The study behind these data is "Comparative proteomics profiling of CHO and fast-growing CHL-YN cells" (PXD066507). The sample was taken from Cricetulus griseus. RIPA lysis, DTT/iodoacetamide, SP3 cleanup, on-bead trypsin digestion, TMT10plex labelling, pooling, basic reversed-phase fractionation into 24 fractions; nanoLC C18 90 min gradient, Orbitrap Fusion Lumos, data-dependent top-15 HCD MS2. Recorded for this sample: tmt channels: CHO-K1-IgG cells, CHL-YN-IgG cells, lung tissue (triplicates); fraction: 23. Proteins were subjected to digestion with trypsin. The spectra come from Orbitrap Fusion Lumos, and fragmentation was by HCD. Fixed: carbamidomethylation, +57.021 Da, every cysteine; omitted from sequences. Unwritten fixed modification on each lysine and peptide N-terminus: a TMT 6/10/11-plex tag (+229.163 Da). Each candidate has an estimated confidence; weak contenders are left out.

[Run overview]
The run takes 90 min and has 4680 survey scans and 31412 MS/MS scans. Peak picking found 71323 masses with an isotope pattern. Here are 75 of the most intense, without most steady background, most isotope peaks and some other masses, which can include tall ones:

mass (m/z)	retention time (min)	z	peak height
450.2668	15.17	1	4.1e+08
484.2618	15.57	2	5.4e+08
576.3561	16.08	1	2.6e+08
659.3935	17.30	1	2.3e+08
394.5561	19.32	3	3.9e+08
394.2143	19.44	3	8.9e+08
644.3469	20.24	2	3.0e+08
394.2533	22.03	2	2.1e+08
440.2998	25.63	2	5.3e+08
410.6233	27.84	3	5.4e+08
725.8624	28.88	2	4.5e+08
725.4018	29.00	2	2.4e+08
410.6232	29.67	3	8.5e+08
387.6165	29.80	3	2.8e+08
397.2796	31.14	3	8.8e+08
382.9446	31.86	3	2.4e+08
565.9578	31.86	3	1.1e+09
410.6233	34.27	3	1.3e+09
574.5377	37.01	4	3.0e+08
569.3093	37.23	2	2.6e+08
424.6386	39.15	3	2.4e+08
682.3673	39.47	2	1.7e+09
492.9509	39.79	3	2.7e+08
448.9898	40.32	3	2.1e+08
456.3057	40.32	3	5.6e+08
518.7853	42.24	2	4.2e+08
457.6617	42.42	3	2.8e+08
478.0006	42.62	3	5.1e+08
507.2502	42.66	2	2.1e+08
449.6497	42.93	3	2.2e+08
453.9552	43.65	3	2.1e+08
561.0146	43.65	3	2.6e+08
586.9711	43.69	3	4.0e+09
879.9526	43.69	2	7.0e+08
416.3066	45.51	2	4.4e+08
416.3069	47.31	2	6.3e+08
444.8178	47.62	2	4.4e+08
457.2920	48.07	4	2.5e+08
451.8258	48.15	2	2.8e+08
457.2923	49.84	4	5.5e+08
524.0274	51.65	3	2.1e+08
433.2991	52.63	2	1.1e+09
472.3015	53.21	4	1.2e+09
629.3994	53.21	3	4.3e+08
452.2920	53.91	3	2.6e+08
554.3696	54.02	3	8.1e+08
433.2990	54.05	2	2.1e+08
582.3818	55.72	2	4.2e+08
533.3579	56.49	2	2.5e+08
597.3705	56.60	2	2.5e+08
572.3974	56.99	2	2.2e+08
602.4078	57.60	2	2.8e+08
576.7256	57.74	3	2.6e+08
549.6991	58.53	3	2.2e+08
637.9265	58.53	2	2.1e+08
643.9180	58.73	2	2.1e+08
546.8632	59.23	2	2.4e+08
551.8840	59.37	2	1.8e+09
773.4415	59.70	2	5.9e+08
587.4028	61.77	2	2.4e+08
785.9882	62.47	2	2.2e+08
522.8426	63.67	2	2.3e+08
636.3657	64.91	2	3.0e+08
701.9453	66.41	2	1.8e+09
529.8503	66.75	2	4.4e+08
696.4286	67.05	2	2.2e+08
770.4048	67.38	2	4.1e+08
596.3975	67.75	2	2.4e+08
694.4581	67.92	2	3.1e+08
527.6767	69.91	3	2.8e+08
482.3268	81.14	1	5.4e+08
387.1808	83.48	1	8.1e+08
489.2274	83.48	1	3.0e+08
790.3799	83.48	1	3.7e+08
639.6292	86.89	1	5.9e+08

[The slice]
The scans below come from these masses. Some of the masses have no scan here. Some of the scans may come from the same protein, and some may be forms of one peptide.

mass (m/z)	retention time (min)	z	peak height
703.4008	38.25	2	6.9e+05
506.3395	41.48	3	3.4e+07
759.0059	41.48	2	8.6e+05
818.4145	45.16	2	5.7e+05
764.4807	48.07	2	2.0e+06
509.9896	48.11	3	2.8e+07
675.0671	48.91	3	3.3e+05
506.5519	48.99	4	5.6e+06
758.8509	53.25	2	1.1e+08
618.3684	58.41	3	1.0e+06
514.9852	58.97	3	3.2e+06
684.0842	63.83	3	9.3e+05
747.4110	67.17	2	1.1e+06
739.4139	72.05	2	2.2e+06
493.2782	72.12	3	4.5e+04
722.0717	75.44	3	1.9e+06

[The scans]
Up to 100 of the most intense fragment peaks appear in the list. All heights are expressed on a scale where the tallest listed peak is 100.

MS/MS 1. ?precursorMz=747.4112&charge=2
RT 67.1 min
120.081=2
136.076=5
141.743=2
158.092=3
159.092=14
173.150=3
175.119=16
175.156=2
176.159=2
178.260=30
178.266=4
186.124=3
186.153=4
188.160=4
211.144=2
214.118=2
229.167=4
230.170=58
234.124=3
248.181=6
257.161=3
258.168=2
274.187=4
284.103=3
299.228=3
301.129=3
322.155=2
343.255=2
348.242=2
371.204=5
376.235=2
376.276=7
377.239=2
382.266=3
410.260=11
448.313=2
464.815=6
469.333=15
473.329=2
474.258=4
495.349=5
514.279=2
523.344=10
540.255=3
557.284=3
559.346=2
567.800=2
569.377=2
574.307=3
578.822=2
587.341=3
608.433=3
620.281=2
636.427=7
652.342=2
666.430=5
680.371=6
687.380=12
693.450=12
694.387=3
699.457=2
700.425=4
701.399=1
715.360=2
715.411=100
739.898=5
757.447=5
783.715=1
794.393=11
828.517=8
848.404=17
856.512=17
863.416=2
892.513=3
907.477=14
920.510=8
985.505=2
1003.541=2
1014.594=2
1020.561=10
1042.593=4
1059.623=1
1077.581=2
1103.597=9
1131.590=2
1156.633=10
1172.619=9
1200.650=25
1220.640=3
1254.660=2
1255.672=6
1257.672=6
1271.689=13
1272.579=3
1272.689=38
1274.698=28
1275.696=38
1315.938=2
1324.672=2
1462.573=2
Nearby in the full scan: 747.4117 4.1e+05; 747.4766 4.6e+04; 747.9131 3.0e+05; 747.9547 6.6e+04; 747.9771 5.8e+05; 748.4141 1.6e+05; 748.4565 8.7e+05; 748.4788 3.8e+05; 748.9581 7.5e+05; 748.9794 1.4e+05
Candidates, best first:
1) PM[Oxidation]ILGYWNVR [very strong, 99%]
Source protein: a variant or close relative of Glutathione S-transferase Mu 4 (H671_1g2857, A0A061IJC4)
Interpreted peaks: precursor-CH4SO^2 (715.41) | cleaved tag (230.17) | b6-CH4SO (856.51) | y1 (175.12) | y7 (907.48) | Imm-W (159.09) | b5-CH4SO (693.45) | b2-CH4SO (410.26) | y6 (794.39) | y8 (1020.56) | b3-CH4SO (523.34) | b8-CH4SO (1156.63) | y9-CH4SO (1103.60) | b6 (920.51) | b4-CH4SO (636.43) | b5 (757.45) | y3-NH3 (371.20) | Imm-Y (136.08) | b7-CH4SO (1042.59) | y2 (274.19) | b4 (700.43) | b2 (474.26) | a1 (299.23) | y2-NH3 (257.16) | y4 (574.31) | b8 (1220.64) | b3 (587.34) | a6 (892.51) | y4-NH3 (557.28) | y1-NH3 (158.09) | y8-NH3 (1003.54) | a3 (559.35)

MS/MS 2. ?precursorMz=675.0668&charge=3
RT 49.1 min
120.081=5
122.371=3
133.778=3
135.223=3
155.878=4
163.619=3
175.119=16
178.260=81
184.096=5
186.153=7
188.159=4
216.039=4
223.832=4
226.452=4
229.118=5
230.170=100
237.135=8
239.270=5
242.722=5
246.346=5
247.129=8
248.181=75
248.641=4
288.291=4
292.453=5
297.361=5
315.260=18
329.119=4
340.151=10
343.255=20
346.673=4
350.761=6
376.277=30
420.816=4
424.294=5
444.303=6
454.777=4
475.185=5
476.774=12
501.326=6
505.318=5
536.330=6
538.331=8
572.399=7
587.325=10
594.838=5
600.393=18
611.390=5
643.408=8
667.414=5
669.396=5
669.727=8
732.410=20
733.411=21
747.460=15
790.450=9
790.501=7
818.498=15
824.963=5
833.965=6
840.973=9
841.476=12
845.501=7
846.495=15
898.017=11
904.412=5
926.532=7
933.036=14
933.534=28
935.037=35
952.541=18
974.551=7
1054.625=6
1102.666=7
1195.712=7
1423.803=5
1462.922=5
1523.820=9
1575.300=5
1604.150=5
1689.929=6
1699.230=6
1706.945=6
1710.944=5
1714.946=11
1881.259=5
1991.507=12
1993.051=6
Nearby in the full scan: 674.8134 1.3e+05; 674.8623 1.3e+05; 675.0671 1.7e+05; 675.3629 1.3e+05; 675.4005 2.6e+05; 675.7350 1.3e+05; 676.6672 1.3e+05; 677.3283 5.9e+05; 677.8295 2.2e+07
Candidates, best first:
1) LTGVFAPRPSTGPHK [very strong, 99%]
Source protein: Small ribosomal subunit protein eS4 (RPS4, P47961)
Interpreted peaks: cleaved tag (230.17) | y1 (376.28) | b1 (343.26) | b4 (600.39) | y7 (952.54) | a1 (315.26) | b5 (747.46) | b6 (818.50) | y7^2 (476.77) | y14^2 M+1 (841.48) | y14^2 (840.97) | y13^2 (790.45) | precursor-NH3^3 M+1 (669.73) | a4 (572.40) | a6 (790.50) | b3 (501.33) | b8-NH3 (1054.63) | b2 (444.30) | b8^2 (536.33) | y11 (1423.80) | Imm-F (120.08) | y4 (667.41) | y9-NH3^2 (594.84) | precursor-NH3^3 (669.40)

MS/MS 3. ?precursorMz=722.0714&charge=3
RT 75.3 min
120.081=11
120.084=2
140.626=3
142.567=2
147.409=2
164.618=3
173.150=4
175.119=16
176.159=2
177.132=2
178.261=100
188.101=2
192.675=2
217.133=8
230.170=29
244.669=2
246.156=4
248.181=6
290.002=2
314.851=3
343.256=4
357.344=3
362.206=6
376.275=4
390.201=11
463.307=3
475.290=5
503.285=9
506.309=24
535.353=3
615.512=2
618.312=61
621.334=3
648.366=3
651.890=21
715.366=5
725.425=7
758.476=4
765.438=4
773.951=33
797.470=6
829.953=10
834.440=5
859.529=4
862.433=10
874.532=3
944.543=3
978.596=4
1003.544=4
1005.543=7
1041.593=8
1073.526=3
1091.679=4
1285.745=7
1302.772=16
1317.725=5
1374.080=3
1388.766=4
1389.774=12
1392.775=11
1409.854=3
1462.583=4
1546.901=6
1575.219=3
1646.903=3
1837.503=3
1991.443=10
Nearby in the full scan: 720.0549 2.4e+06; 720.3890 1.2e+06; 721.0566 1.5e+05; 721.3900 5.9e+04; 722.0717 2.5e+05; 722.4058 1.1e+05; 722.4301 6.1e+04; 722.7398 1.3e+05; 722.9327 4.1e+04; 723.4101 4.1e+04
Candidates, best first:
1) CLDPFPNLKDFLAR [very strong, 99%]
Source protein: Glutathione S-transferase Mu 4 (H671_1g2857, A0A061IJC4)
Interpreted peaks: b3 (618.31) | y11^2 (773.95) | cleaved tag (230.17) | y4 (506.31) | y9^2 (651.89) | y1 (175.12) | y9 (1302.77) | Imm-F (120.08) | b1 (390.20) | b5 (862.43) | b10^2 (829.95) | b2 (503.29) | y10^2 (725.43) | y9-NH3 (1285.75) | internal-PNLKD (797.47) | y11 (1546.90) | a1 (362.21) | a5 (834.44) | a2 (475.29) | b4 (715.37) | y7 (1091.68) | y11-NH3^2 (765.44) | y6 (978.60) | y2 (246.16) | internal-PNLKDF (944.54) | b7 (1073.53) | y5 (621.33)

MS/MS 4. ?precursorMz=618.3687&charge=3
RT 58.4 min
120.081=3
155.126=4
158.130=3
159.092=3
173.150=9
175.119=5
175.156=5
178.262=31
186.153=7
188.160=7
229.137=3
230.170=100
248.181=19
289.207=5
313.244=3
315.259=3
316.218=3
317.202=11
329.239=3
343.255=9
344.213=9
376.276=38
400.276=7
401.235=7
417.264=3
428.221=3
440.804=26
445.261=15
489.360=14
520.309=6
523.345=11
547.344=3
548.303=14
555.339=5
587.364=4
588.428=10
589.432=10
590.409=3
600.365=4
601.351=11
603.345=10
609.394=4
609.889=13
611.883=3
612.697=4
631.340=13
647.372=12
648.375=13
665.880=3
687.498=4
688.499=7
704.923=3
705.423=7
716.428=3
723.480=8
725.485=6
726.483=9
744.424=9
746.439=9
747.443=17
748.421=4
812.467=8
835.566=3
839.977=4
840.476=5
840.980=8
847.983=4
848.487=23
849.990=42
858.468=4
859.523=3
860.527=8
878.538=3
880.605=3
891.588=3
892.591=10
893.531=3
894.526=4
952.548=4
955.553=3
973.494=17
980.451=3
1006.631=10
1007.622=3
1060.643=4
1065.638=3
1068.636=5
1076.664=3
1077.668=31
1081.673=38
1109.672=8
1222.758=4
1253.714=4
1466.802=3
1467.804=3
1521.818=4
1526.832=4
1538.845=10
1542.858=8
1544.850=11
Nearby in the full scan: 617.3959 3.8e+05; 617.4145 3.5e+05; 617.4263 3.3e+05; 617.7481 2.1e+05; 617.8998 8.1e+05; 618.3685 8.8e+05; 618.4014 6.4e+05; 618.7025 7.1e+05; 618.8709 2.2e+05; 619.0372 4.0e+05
Candidates, best first:
1) SQWLNDKFK [very strong, 99%]
Source protein: a variant or close relative of Glutathione S-transferase Mu 4 (H671_1g2857, A0A061IJC4)
Interpreted peaks: cleaved tag (230.17) | y1 (376.28) | y3^2 (440.80) | b6 (973.49) | b2 (445.26) | b3 (631.34) | b1 (317.20) | y2 (523.35) | a3 (603.35) | b4 (744.42) | y5 (1109.67) | y5^2 (555.34) | a1 (289.21) | b5 (858.47) | precursor-NH3^3 (612.70) | y6 (1222.76) | y7^2 (704.92) | b7^2 (665.88) | Imm-W (159.09) | Imm-F (120.08) | y6^2 (611.88) | y3 (880.61) | a4 (716.43) | a2 (417.26)

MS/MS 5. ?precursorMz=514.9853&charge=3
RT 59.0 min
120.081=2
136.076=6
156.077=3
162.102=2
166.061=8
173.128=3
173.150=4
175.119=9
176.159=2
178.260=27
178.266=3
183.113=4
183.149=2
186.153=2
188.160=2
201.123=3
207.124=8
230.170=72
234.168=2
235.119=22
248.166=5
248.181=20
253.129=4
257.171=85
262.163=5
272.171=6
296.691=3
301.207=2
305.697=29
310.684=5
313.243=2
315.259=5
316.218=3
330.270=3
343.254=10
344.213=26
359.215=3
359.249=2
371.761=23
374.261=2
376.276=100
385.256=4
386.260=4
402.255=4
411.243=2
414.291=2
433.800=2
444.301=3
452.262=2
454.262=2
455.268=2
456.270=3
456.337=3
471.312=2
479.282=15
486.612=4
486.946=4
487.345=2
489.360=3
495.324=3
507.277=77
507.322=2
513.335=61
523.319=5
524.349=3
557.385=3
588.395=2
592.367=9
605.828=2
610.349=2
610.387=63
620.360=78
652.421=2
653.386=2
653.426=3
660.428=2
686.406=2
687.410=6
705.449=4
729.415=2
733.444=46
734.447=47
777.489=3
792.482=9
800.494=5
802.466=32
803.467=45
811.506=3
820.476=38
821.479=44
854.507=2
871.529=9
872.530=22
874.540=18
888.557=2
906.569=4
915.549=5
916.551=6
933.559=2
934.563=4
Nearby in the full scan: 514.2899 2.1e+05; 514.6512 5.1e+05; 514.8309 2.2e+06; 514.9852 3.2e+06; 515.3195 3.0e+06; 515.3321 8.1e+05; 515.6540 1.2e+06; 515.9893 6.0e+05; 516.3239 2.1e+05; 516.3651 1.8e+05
Candidates, best first:
1) NYLLSLPHK [very strong, 99%]
Source protein: Mitogen-activated protein kinase (Mapk1, A0A8C2QMB3)
Interpreted peaks: y1 (376.28) | y2^2 (257.17) | b3 (620.36) | b2 (507.28) | cleaved tag (230.17) | y3 (610.39) | y2 (513.34) | b4 (733.44) | b5 (820.48) | b5-H2O (802.47) | y3^2 (305.70) | b1 (344.21) | internal-PH (235.12) | a2 (479.28) | a5 (792.48) | a3 (592.37) | internal-PH-CO (207.12) | Imm-Y (136.08) | b6-H2O (915.55) | a4 (705.45) | y6-NH3 (906.57) | internal-LS-H2O (183.11) | internal-LS-CO (173.13) | a1 (316.22) | internal-LS (201.12) | y2-H2O (495.32) | b6 (933.56) | y1-NH3 (359.25)

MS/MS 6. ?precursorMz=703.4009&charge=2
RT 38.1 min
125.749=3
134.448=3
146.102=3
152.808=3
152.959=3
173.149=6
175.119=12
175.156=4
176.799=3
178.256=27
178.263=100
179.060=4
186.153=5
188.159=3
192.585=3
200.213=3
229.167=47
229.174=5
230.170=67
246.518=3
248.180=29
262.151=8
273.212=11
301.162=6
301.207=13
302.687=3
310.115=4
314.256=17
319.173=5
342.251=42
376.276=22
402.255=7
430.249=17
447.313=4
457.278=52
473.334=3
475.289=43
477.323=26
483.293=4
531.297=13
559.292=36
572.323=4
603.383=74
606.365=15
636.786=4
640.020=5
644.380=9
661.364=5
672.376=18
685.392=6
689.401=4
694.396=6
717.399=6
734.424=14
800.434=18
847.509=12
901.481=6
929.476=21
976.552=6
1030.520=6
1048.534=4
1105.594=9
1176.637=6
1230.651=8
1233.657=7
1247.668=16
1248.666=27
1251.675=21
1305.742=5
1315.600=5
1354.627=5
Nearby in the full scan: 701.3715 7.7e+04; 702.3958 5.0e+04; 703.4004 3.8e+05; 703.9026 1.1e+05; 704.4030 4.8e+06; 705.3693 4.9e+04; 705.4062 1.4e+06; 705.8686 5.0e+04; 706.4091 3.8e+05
Candidates, best first:
1) AEELQETK [very strong, 99%]
Source protein: Intraflagellar transport protein 81 homolog (Ift81, A0A9J7JH52)
Interpreted peaks: cleaved tag (230.17) | b3 (559.29) | y2 (477.32) | y1 (376.28) | b6 (929.48) | b4 (672.38) | b5 (800.43) | b2 (430.25) | y3 (606.37) | y4 (734.42) | b1 (301.21) | a3 (531.30) | y5 (847.51) | a1 (273.21) | y7 (1105.59) | a4 (644.38) | a2 (402.26) | precursor-H2O^2 (694.40) | y4-NH3 (717.40) | b7 (1030.52) | y6 (976.55) | a6 (901.48)

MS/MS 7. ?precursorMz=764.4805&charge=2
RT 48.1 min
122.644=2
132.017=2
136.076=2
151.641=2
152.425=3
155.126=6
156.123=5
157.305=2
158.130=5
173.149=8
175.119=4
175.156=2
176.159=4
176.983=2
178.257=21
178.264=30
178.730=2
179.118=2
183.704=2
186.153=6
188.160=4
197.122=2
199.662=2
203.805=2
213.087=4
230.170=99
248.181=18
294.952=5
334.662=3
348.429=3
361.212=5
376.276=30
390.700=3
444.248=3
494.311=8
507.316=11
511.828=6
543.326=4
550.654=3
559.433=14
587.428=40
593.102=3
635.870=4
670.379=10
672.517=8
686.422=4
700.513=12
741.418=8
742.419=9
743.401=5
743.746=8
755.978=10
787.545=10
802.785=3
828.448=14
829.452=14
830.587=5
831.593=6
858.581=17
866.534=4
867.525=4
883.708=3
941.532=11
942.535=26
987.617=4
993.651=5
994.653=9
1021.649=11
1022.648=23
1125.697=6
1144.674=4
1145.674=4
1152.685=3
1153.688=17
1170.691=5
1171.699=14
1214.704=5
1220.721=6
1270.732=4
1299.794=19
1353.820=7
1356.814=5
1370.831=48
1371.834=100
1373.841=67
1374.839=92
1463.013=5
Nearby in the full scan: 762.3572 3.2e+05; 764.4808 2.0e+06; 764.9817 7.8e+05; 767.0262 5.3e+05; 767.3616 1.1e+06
Candidates, best first:
1) KISAYMK [very strong, 99%]
Source protein: Glutathione S-transferase Mu 4 (H671_1g2857, A0A061IJC4)
Interpreted peaks: cleaved tag (230.17) | b1 (587.43) | y1 (376.28) | b4 (858.58) | a1 (559.43) | y5 M+1 (829.45) | y5 (828.45) | b2 (700.51) | y6 (941.53) | b5 (1021.65) | y2 (507.32) | b3 (787.55) | y3 (670.38) | a2 (672.52) | y4 (741.42) | a4 (830.59) | a5 (993.65) | b6 (1152.69) | Imm-Y (136.08)

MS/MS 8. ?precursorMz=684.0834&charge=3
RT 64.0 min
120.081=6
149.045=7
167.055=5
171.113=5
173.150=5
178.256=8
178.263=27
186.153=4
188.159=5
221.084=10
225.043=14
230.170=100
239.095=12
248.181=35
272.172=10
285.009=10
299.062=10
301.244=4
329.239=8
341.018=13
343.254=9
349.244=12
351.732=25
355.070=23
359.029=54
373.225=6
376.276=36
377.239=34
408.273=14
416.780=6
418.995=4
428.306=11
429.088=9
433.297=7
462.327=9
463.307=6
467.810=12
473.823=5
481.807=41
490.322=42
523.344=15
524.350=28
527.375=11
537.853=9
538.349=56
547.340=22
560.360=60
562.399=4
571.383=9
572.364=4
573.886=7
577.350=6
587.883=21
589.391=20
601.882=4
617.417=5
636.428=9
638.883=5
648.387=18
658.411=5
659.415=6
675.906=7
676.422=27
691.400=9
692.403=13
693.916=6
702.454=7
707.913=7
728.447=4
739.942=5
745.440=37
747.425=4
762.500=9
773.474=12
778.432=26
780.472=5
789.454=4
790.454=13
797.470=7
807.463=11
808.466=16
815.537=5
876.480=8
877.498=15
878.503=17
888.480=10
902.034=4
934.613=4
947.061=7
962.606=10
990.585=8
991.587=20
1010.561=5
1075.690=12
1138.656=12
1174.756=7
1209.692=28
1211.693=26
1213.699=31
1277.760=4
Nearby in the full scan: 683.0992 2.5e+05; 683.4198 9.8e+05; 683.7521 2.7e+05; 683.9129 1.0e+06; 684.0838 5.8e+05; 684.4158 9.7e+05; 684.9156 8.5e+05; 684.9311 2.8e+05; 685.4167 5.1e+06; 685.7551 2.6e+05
Candidates, best first:
1) KDIFLVMPTGGGK [very strong, 99%]
Source protein: ATP-dependent DNA helicase (Recql, G3HH18)
Interpreted peaks: cleaved tag (230.17) | b5^2 (538.35) | y3 (490.32) | b4^2 (481.81) | y6 (745.44) | y1 (376.28) | b2^2 (351.73) | y4 (547.34) | b6^2 (587.88) | y5 (648.39) | b3^2 (408.27) | b5 (1075.69) | b4 (962.61) | y7 (876.48) | b2 (702.45) | y2 (433.30) | b6 (1174.76) | y6^2 (373.23) | Imm-F (120.08) | b3 (815.54) | a4 (934.61)

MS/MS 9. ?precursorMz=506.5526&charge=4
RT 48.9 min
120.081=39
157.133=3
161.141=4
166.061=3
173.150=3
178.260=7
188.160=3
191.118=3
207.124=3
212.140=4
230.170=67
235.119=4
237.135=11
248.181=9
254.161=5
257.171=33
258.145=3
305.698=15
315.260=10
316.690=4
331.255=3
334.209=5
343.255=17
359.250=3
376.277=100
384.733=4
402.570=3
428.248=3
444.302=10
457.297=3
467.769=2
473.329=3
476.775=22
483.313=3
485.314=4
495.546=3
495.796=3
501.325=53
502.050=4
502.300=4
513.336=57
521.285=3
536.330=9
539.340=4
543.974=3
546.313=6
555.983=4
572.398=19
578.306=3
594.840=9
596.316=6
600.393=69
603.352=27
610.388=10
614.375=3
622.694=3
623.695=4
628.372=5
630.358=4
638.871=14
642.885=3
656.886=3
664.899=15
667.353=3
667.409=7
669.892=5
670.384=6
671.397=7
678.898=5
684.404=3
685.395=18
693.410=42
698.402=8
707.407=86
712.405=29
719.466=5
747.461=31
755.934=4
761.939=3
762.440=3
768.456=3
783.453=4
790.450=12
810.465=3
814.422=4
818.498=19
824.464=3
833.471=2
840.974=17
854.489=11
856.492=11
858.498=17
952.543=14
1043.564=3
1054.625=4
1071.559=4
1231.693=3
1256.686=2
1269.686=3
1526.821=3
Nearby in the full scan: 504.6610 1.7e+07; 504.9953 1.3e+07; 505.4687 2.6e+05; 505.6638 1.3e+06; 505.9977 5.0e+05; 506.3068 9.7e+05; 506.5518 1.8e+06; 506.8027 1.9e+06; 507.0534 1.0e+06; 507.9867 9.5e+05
Same neutral mass as scan 2, in a different charge state and at about the same time. Shared peaks include scan 2's b6, b8^2, y1, y4, y7, y7^2, y13^2 and y14^2.
Candidates, best first:
1) LTGVFAPRPSTGPHK [very strong, 99%]
Source protein: Small ribosomal subunit protein eS4 (RPS4, P47961)
Interpreted peaks: y1 (376.28) | b12^2 (707.41) | b4 (600.39) | cleaved tag (230.17) | y2 (513.34) | b3 (501.33) | Imm-F (120.08) | y2^2 (257.17) | b5 (747.46) | y11^2 (712.41) | y9^2 (603.35) | y7^2 (476.78) | a4 (572.40) | b6 (818.50) | y14^2 (840.97) | b1 (343.26) | y3^2 (305.70) | y10^2 (638.87) | y7 (952.54) | y13^2 (790.45) | b2 (444.30) | a1 (315.26) | y3 (610.39) | y9-NH3^2 (594.84) | b8^2 (536.33) | b12-H2O^2 (698.40) | y4 (667.41) | y8-NH3^2 (546.31) | b11-NH3^2 (670.38) | internal-PRPSTG (596.32) | b11^2 (678.90) | a5 (719.47) | b11-H2O^2 (669.89) | b10^2 (628.37) | internal-PR (254.16) | y4^2 (334.21) | internal-PH (235.12) | y5^2 (384.73) | precursor-NH3^4 (502.30) | b13^2 (755.93) | y10-NH3^2 (630.36) | b8-NH3 (1054.63) | precursor-H2O^4 (502.05) | y5 (768.46) | y6^2 (428.25) | a3 (473.33) | y9^3 (402.57) | internal-PH-CO (207.12) | b14^2 (824.46) | y12^2 M+1 (762.44) | y12^2 (761.94) | b3-H2O (483.31) | internal-TGV (258.15) | y1-NH3 (359.25) | y7-H2O^2 (467.77)

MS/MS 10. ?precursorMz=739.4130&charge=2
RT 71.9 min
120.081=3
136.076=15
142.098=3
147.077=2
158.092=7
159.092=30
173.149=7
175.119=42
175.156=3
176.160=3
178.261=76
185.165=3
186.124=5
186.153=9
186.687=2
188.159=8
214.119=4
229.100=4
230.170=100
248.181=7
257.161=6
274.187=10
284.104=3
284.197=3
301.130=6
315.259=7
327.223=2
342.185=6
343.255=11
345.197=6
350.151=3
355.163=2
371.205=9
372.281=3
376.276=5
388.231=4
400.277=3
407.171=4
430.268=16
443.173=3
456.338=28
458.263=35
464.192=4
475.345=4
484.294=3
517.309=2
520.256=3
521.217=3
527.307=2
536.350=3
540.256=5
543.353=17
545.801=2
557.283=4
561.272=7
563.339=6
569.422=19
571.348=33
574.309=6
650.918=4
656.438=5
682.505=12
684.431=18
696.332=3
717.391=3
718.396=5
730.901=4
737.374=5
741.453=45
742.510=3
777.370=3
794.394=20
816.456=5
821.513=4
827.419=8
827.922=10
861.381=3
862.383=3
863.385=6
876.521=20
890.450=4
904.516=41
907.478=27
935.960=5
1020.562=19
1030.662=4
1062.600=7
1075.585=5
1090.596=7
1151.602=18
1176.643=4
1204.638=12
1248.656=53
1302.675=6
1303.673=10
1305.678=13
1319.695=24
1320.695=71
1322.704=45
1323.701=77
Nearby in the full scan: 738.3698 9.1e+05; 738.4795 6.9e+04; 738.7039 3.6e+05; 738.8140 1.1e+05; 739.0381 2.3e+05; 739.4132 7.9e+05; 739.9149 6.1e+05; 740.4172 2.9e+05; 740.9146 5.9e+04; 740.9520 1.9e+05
Against scan 1, this peptide measures about 16.00 Da lighter. The peaks in common include scan 1's y1, y2, y4, y6, y7 and y8. Moved by the same mass: scan 1's b2 to 458.26, b3 to 571.35, b4 to 684.43, b5 to 741.45, b6 to 904.52.
Candidates, best first:
1) PMILGYWNVR [very strong, 99%]
Source protein: a variant or close relative of Glutathione S-transferase Mu 4 (H671_1g2857, A0A061IJC4)
Interpreted peaks: cleaved tag (230.17) | b5 (741.45) | y1 (175.12) | b6 (904.52) | b2 (458.26) | b3 (571.35) | Imm-W (159.09) | y7 (907.48) | y6 (794.39) | a6 (876.52) | y8 (1020.56) | b4 (684.43) | y9 (1151.60) | a3 (543.35) | a2 (430.27) | Imm-Y (136.08) | b8 (1204.64) | y2 (274.19) | y3-NH3 (371.21) | y1-NH3 (158.09) | b7 (1090.60) | a7 (1062.60) | y4 (574.31) | y2-NH3 (257.16) | y5 (737.37) | a4 (656.44) | precursor-NH3^2 (730.90) | internal-GYW (407.17) | internal-YWN (464.19) | y4-NH3 (557.28) | y7-NH3 (890.45) | y3 (388.23) | a8 (1176.64) | internal-GYWN (521.22) | y6-NH3 (777.37) | internal-LGYW (520.26) | internal-ILG (284.20) | b1 (327.22)

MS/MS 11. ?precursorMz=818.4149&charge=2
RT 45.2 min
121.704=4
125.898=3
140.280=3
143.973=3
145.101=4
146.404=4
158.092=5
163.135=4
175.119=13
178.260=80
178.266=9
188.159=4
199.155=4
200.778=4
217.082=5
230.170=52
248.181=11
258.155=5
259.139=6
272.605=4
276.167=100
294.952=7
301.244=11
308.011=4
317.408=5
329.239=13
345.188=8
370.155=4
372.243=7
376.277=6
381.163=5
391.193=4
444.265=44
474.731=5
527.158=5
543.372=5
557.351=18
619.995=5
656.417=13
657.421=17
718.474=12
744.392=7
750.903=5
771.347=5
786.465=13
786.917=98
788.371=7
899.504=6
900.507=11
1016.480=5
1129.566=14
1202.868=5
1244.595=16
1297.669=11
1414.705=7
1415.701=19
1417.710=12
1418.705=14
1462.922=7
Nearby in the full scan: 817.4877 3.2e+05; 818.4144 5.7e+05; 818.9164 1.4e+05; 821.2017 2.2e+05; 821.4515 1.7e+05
Candidates, best first:
1) VDIVENQAM[Oxidation]DTR [very strong, 99%]
Source protein: Glutathione S-transferase Mu 4 (H671_1g2857, A0A061IJC4)
Interpreted peaks: y2 (276.17) | cleaved tag (230.17) | b2 (444.27) | b3 (557.35) | y1 (175.12) | b4 (656.42) | b1 (329.24) | a1 (301.24) | y2-NH3 (259.14) | b6 (899.50) | y2-H2O (258.16) | y1-NH3 (158.09) | y3 (391.19)

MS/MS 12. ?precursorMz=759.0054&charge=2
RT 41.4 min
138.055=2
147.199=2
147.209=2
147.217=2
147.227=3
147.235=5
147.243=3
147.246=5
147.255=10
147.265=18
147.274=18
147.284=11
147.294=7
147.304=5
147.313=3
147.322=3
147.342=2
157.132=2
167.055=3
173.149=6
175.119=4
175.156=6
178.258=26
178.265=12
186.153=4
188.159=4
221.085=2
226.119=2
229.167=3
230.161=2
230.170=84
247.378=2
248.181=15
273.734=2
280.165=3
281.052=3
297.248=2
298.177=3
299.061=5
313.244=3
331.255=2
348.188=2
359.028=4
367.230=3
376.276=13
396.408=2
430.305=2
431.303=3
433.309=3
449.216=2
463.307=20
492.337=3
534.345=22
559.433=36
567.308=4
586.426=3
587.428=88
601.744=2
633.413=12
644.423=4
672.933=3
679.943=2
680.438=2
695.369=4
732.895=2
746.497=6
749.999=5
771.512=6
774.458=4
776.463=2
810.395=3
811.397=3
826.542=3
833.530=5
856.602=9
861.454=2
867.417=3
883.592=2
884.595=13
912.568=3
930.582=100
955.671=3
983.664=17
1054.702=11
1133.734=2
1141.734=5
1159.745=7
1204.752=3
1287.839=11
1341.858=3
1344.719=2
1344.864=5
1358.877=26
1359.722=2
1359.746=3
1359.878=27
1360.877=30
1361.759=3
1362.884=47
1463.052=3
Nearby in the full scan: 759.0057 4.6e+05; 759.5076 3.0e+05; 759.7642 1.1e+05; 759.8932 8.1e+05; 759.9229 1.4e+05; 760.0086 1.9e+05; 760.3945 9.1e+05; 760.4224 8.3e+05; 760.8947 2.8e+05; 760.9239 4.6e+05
Candidates, best first:
1) KPSLVASK [very strong, 99%]
Source protein: cAMP-regulated phosphoprotein 19 (Arpp19, A0A8C2MDU9)
Interpreted peaks: y7 (930.58) | b1 (587.43) | cleaved tag (230.17) | a1 (559.43) | y3 (534.35) | y2 (463.31) | b5 (983.66) | y1 (376.28) | b4 (884.60) | y4 (633.41) | b6 (1054.70) | a4 (856.60) | y5 (746.50) | b3 (771.51) | precursor-H2O^2 (750.00) | b7 (1141.73) | y6 (833.53) | y7-H2O (912.57) | b5^2 (492.34) | internal-PSL-H2O (280.17) | internal-PSL (298.18) | a5 (955.67)

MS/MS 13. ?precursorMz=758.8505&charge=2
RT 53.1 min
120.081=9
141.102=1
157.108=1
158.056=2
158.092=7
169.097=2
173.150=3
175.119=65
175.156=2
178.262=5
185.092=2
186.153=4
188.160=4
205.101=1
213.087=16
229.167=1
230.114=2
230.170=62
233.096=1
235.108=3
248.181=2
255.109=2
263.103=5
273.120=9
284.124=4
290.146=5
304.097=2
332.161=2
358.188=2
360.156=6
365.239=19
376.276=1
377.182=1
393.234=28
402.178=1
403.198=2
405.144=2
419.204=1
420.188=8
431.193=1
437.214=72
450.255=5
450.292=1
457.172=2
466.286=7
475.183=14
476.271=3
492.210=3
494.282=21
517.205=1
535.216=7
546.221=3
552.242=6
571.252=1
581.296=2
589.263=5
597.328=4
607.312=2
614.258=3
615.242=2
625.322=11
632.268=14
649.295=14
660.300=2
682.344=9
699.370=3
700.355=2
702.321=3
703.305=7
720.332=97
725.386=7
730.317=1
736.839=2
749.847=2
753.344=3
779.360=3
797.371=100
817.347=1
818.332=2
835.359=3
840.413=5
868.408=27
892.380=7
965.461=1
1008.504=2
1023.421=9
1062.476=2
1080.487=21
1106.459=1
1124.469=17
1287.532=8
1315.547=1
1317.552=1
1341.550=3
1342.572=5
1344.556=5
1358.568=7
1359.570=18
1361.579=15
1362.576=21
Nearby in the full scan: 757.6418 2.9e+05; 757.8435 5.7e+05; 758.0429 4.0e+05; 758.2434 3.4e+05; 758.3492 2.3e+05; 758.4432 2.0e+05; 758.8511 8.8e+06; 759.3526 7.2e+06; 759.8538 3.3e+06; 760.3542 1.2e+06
Candidates, best first:
1) YTMGDAPDFDR [very strong, 99%]
Source protein: Glutathione S-transferase Mu 4 (H671_1g2857, A0A061IJC4)
Interpreted peaks: b5 (797.37) | y6 (720.33) | y3 (437.21) | y1 (175.12) | cleaved tag (230.17) | b1 (393.23) | b6 (868.41) | b2 (494.28) | b8 (1080.49) | a1 (365.24) | y10 (1124.47) | internal-PD (213.09) | y5-NH3 (632.27) | internal-PDFD (475.18) | y5 (649.30) | b3 (625.32) | y2-NH3 (273.12) | Imm-F (120.08) | y9 (1023.42) | b4 (682.34) | y3-NH3 (420.19) | y4-NH3 (535.22) | y6-NH3 (703.31) | y8 (892.38) | y1-NH3 (158.09) | a2 (466.29) | internal-PDF (360.16) | y4 (552.24) | b10 (1342.57) | a6 (840.41) | y2 (290.15) | internal-DF (263.10) | a3 (597.33) | internal-DAP (284.12) | y6-H2O (702.32) | internal-DF-CO (235.11) | b2-H2O (476.27) | b5-H2O (779.36) | y7 (835.36) | b8-H2O (1062.48) | internal-PD-CO (185.09) | precursor-H2O^2 (749.85) | b3-H2O (607.31) | internal-MGD (304.10) | internal-TMGD (405.14) | y7-NH3 (818.33) | internal-AP (169.10) | y1-H2O (157.11) | internal-APDF (431.19) | internal-TM-CO (205.10) | y3-H2O (419.20) | internal-TM (233.10) | y7-H2O (817.35) | b7 (965.46) | y10-H2O (1106.46) | internal-AP-CO (141.10)

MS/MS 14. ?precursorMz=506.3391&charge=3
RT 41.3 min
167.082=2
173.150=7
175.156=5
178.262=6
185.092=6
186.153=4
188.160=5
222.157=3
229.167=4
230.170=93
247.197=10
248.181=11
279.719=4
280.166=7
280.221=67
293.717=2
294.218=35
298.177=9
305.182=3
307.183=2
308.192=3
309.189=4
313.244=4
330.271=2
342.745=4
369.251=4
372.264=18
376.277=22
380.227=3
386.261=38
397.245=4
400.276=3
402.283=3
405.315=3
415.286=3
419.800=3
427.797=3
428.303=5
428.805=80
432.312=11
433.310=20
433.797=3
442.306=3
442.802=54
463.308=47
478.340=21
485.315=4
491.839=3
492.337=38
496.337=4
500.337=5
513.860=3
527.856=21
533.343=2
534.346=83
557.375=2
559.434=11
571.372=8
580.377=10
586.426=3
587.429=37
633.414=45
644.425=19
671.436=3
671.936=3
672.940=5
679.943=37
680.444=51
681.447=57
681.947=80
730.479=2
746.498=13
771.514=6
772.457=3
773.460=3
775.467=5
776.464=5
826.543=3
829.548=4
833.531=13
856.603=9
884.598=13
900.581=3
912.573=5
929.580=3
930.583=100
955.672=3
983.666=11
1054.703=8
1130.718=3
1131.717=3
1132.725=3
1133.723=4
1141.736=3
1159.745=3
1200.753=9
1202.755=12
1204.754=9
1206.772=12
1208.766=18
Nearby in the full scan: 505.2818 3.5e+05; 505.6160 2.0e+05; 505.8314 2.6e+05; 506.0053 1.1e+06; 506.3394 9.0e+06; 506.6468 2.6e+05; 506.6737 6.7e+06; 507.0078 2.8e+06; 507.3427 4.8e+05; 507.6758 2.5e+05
Same neutral mass as scan 12, at another charge and at about the same time. The peaks in common include that scan's b7, y1, y2, y3, y4, y5, y6 and y7.
Candidates, best first:
1) KPSLVASK [very strong, 99%]
Source protein: cAMP-regulated phosphoprotein 19 (Arpp19, A0A8C2MDU9)
Interpreted peaks: y7 (930.58) | cleaved tag (230.17) | y3 (534.35) | b4^2 (442.80) | y2 (463.31) | y4 (633.41) | b5^2 (492.34) | b3^2 (386.26) | b1 (587.43) | b1^2 (294.22) | y1 (376.28) | b6^2 (527.86) | y6 (833.53) | b4 (884.60) | y5 (746.50) | a1 (559.43) | b5 (983.67) | internal-PSL (298.18) | a4 (856.60) | b6 (1054.70) | b7^2 (571.37) | internal-PSL-H2O (280.17) | b3 (771.51) | internal-PS (185.09) | precursor-H2O^3 (500.34) | y7-H2O (912.57) | b2^2 (342.75) | internal-PSLV (397.25) | a5 (955.67) | b7 (1141.74) | b4-H2O^2 (433.80) | internal-PS-H2O (167.08)

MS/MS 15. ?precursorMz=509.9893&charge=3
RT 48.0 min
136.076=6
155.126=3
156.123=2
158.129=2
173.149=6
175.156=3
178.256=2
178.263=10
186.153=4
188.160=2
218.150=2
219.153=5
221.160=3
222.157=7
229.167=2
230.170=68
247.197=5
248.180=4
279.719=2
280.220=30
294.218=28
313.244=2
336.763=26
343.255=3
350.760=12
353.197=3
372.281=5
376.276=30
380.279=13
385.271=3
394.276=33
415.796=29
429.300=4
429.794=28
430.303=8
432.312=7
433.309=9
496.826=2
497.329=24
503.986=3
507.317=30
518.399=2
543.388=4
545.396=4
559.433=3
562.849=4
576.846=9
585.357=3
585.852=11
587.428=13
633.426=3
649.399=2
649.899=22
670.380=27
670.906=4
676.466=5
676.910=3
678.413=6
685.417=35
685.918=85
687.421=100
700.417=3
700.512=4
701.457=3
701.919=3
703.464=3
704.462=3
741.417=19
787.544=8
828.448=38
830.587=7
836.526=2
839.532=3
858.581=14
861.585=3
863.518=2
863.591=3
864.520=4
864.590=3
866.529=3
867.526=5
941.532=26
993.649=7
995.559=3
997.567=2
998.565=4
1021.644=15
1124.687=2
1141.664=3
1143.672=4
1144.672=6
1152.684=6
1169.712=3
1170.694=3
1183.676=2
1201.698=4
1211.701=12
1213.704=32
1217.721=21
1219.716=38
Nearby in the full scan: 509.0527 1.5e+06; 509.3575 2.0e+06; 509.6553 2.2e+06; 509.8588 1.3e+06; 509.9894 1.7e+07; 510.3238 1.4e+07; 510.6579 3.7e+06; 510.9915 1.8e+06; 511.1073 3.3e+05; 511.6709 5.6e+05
The same neutral mass as scan 7, at another charge and at about the same time. Recurring here: that scan's b5, b6, y1, y2, y3, y4, y5 and y6.
Candidates, best first:
1) KISAYMK [very strong, 99%]
Source protein: Glutathione S-transferase Mu 4 (H671_1g2857, A0A061IJC4)
Interpreted peaks: cleaved tag (230.17) | y5 (828.45) | b3^2 (394.28) | y1 (376.28) | y2 (507.32) | b1^2 (294.22) | b4^2 (429.79) | y3 (670.38) | y6 (941.53) | y4 (741.42) | b5 (1021.64) | b4 (858.58) | b1 (587.43) | b2^2 (350.76) | b6^2 (576.85) | b3 (787.54) | a5 (993.65) | a4 (830.59) | Imm-Y (136.08) | b6 (1152.68) | b2 (700.51) | a1 (559.43) | b3-H2O^2 (385.27) | precursor-H2O^3 (503.99) | a6 (1124.69)

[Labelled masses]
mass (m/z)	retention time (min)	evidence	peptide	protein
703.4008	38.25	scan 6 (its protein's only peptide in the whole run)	AEELQETK	Ift81 (rests on one peptide)
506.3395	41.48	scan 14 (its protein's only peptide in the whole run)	KPSLVASK	Arpp19 (rests on one peptide)
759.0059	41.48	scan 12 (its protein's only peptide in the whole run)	KPSLVASK	Arpp19 (rests on one peptide)
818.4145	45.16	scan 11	VDIVENQAM[Oxidation]DTR	Glutathione S-transferase Mu 4 (A0A061IJC4)
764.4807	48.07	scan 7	KISAYMK	Glutathione S-transferase Mu 4 (A0A061IJC4)
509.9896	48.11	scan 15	KISAYMK	Glutathione S-transferase Mu 4 (A0A061IJC4)
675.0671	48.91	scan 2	LTGVFAPRPSTGPHK	RPS4
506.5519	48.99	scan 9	LTGVFAPRPSTGPHK	RPS4
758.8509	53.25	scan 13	YTMGDAPDFDR	Glutathione S-transferase Mu 4 (A0A061IJC4)
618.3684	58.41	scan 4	SQWLNDKFK	a variant or close relative of Glutathione S-transferase Mu 4 (A0A061IJC4)
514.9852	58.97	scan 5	NYLLSLPHK	Mapk1
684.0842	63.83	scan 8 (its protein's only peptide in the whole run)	KDIFLVMPTGGGK	Recql (rests on one peptide)
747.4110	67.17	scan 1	PM[Oxidation]ILGYWNVR	a variant or close relative of Glutathione S-transferase Mu 4 (A0A061IJC4)
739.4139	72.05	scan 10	PMILGYWNVR	a variant or close relative of Glutathione S-transferase Mu 4 (A0A061IJC4)
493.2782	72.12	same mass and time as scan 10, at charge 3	PMILGYWNVR	a variant or close relative of Glutathione S-transferase Mu 4 (A0A061IJC4)
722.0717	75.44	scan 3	CLDPFPNLKDFLAR	Glutathione S-transferase Mu 4 (A0A061IJC4)

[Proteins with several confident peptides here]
- Scans 1, 3, 4, 7, 10, 11, 13 and 15: 6 peptides of Glutathione S-transferase Mu 4 (H671_1g2857, A0A061IJC4) or of its close relatives.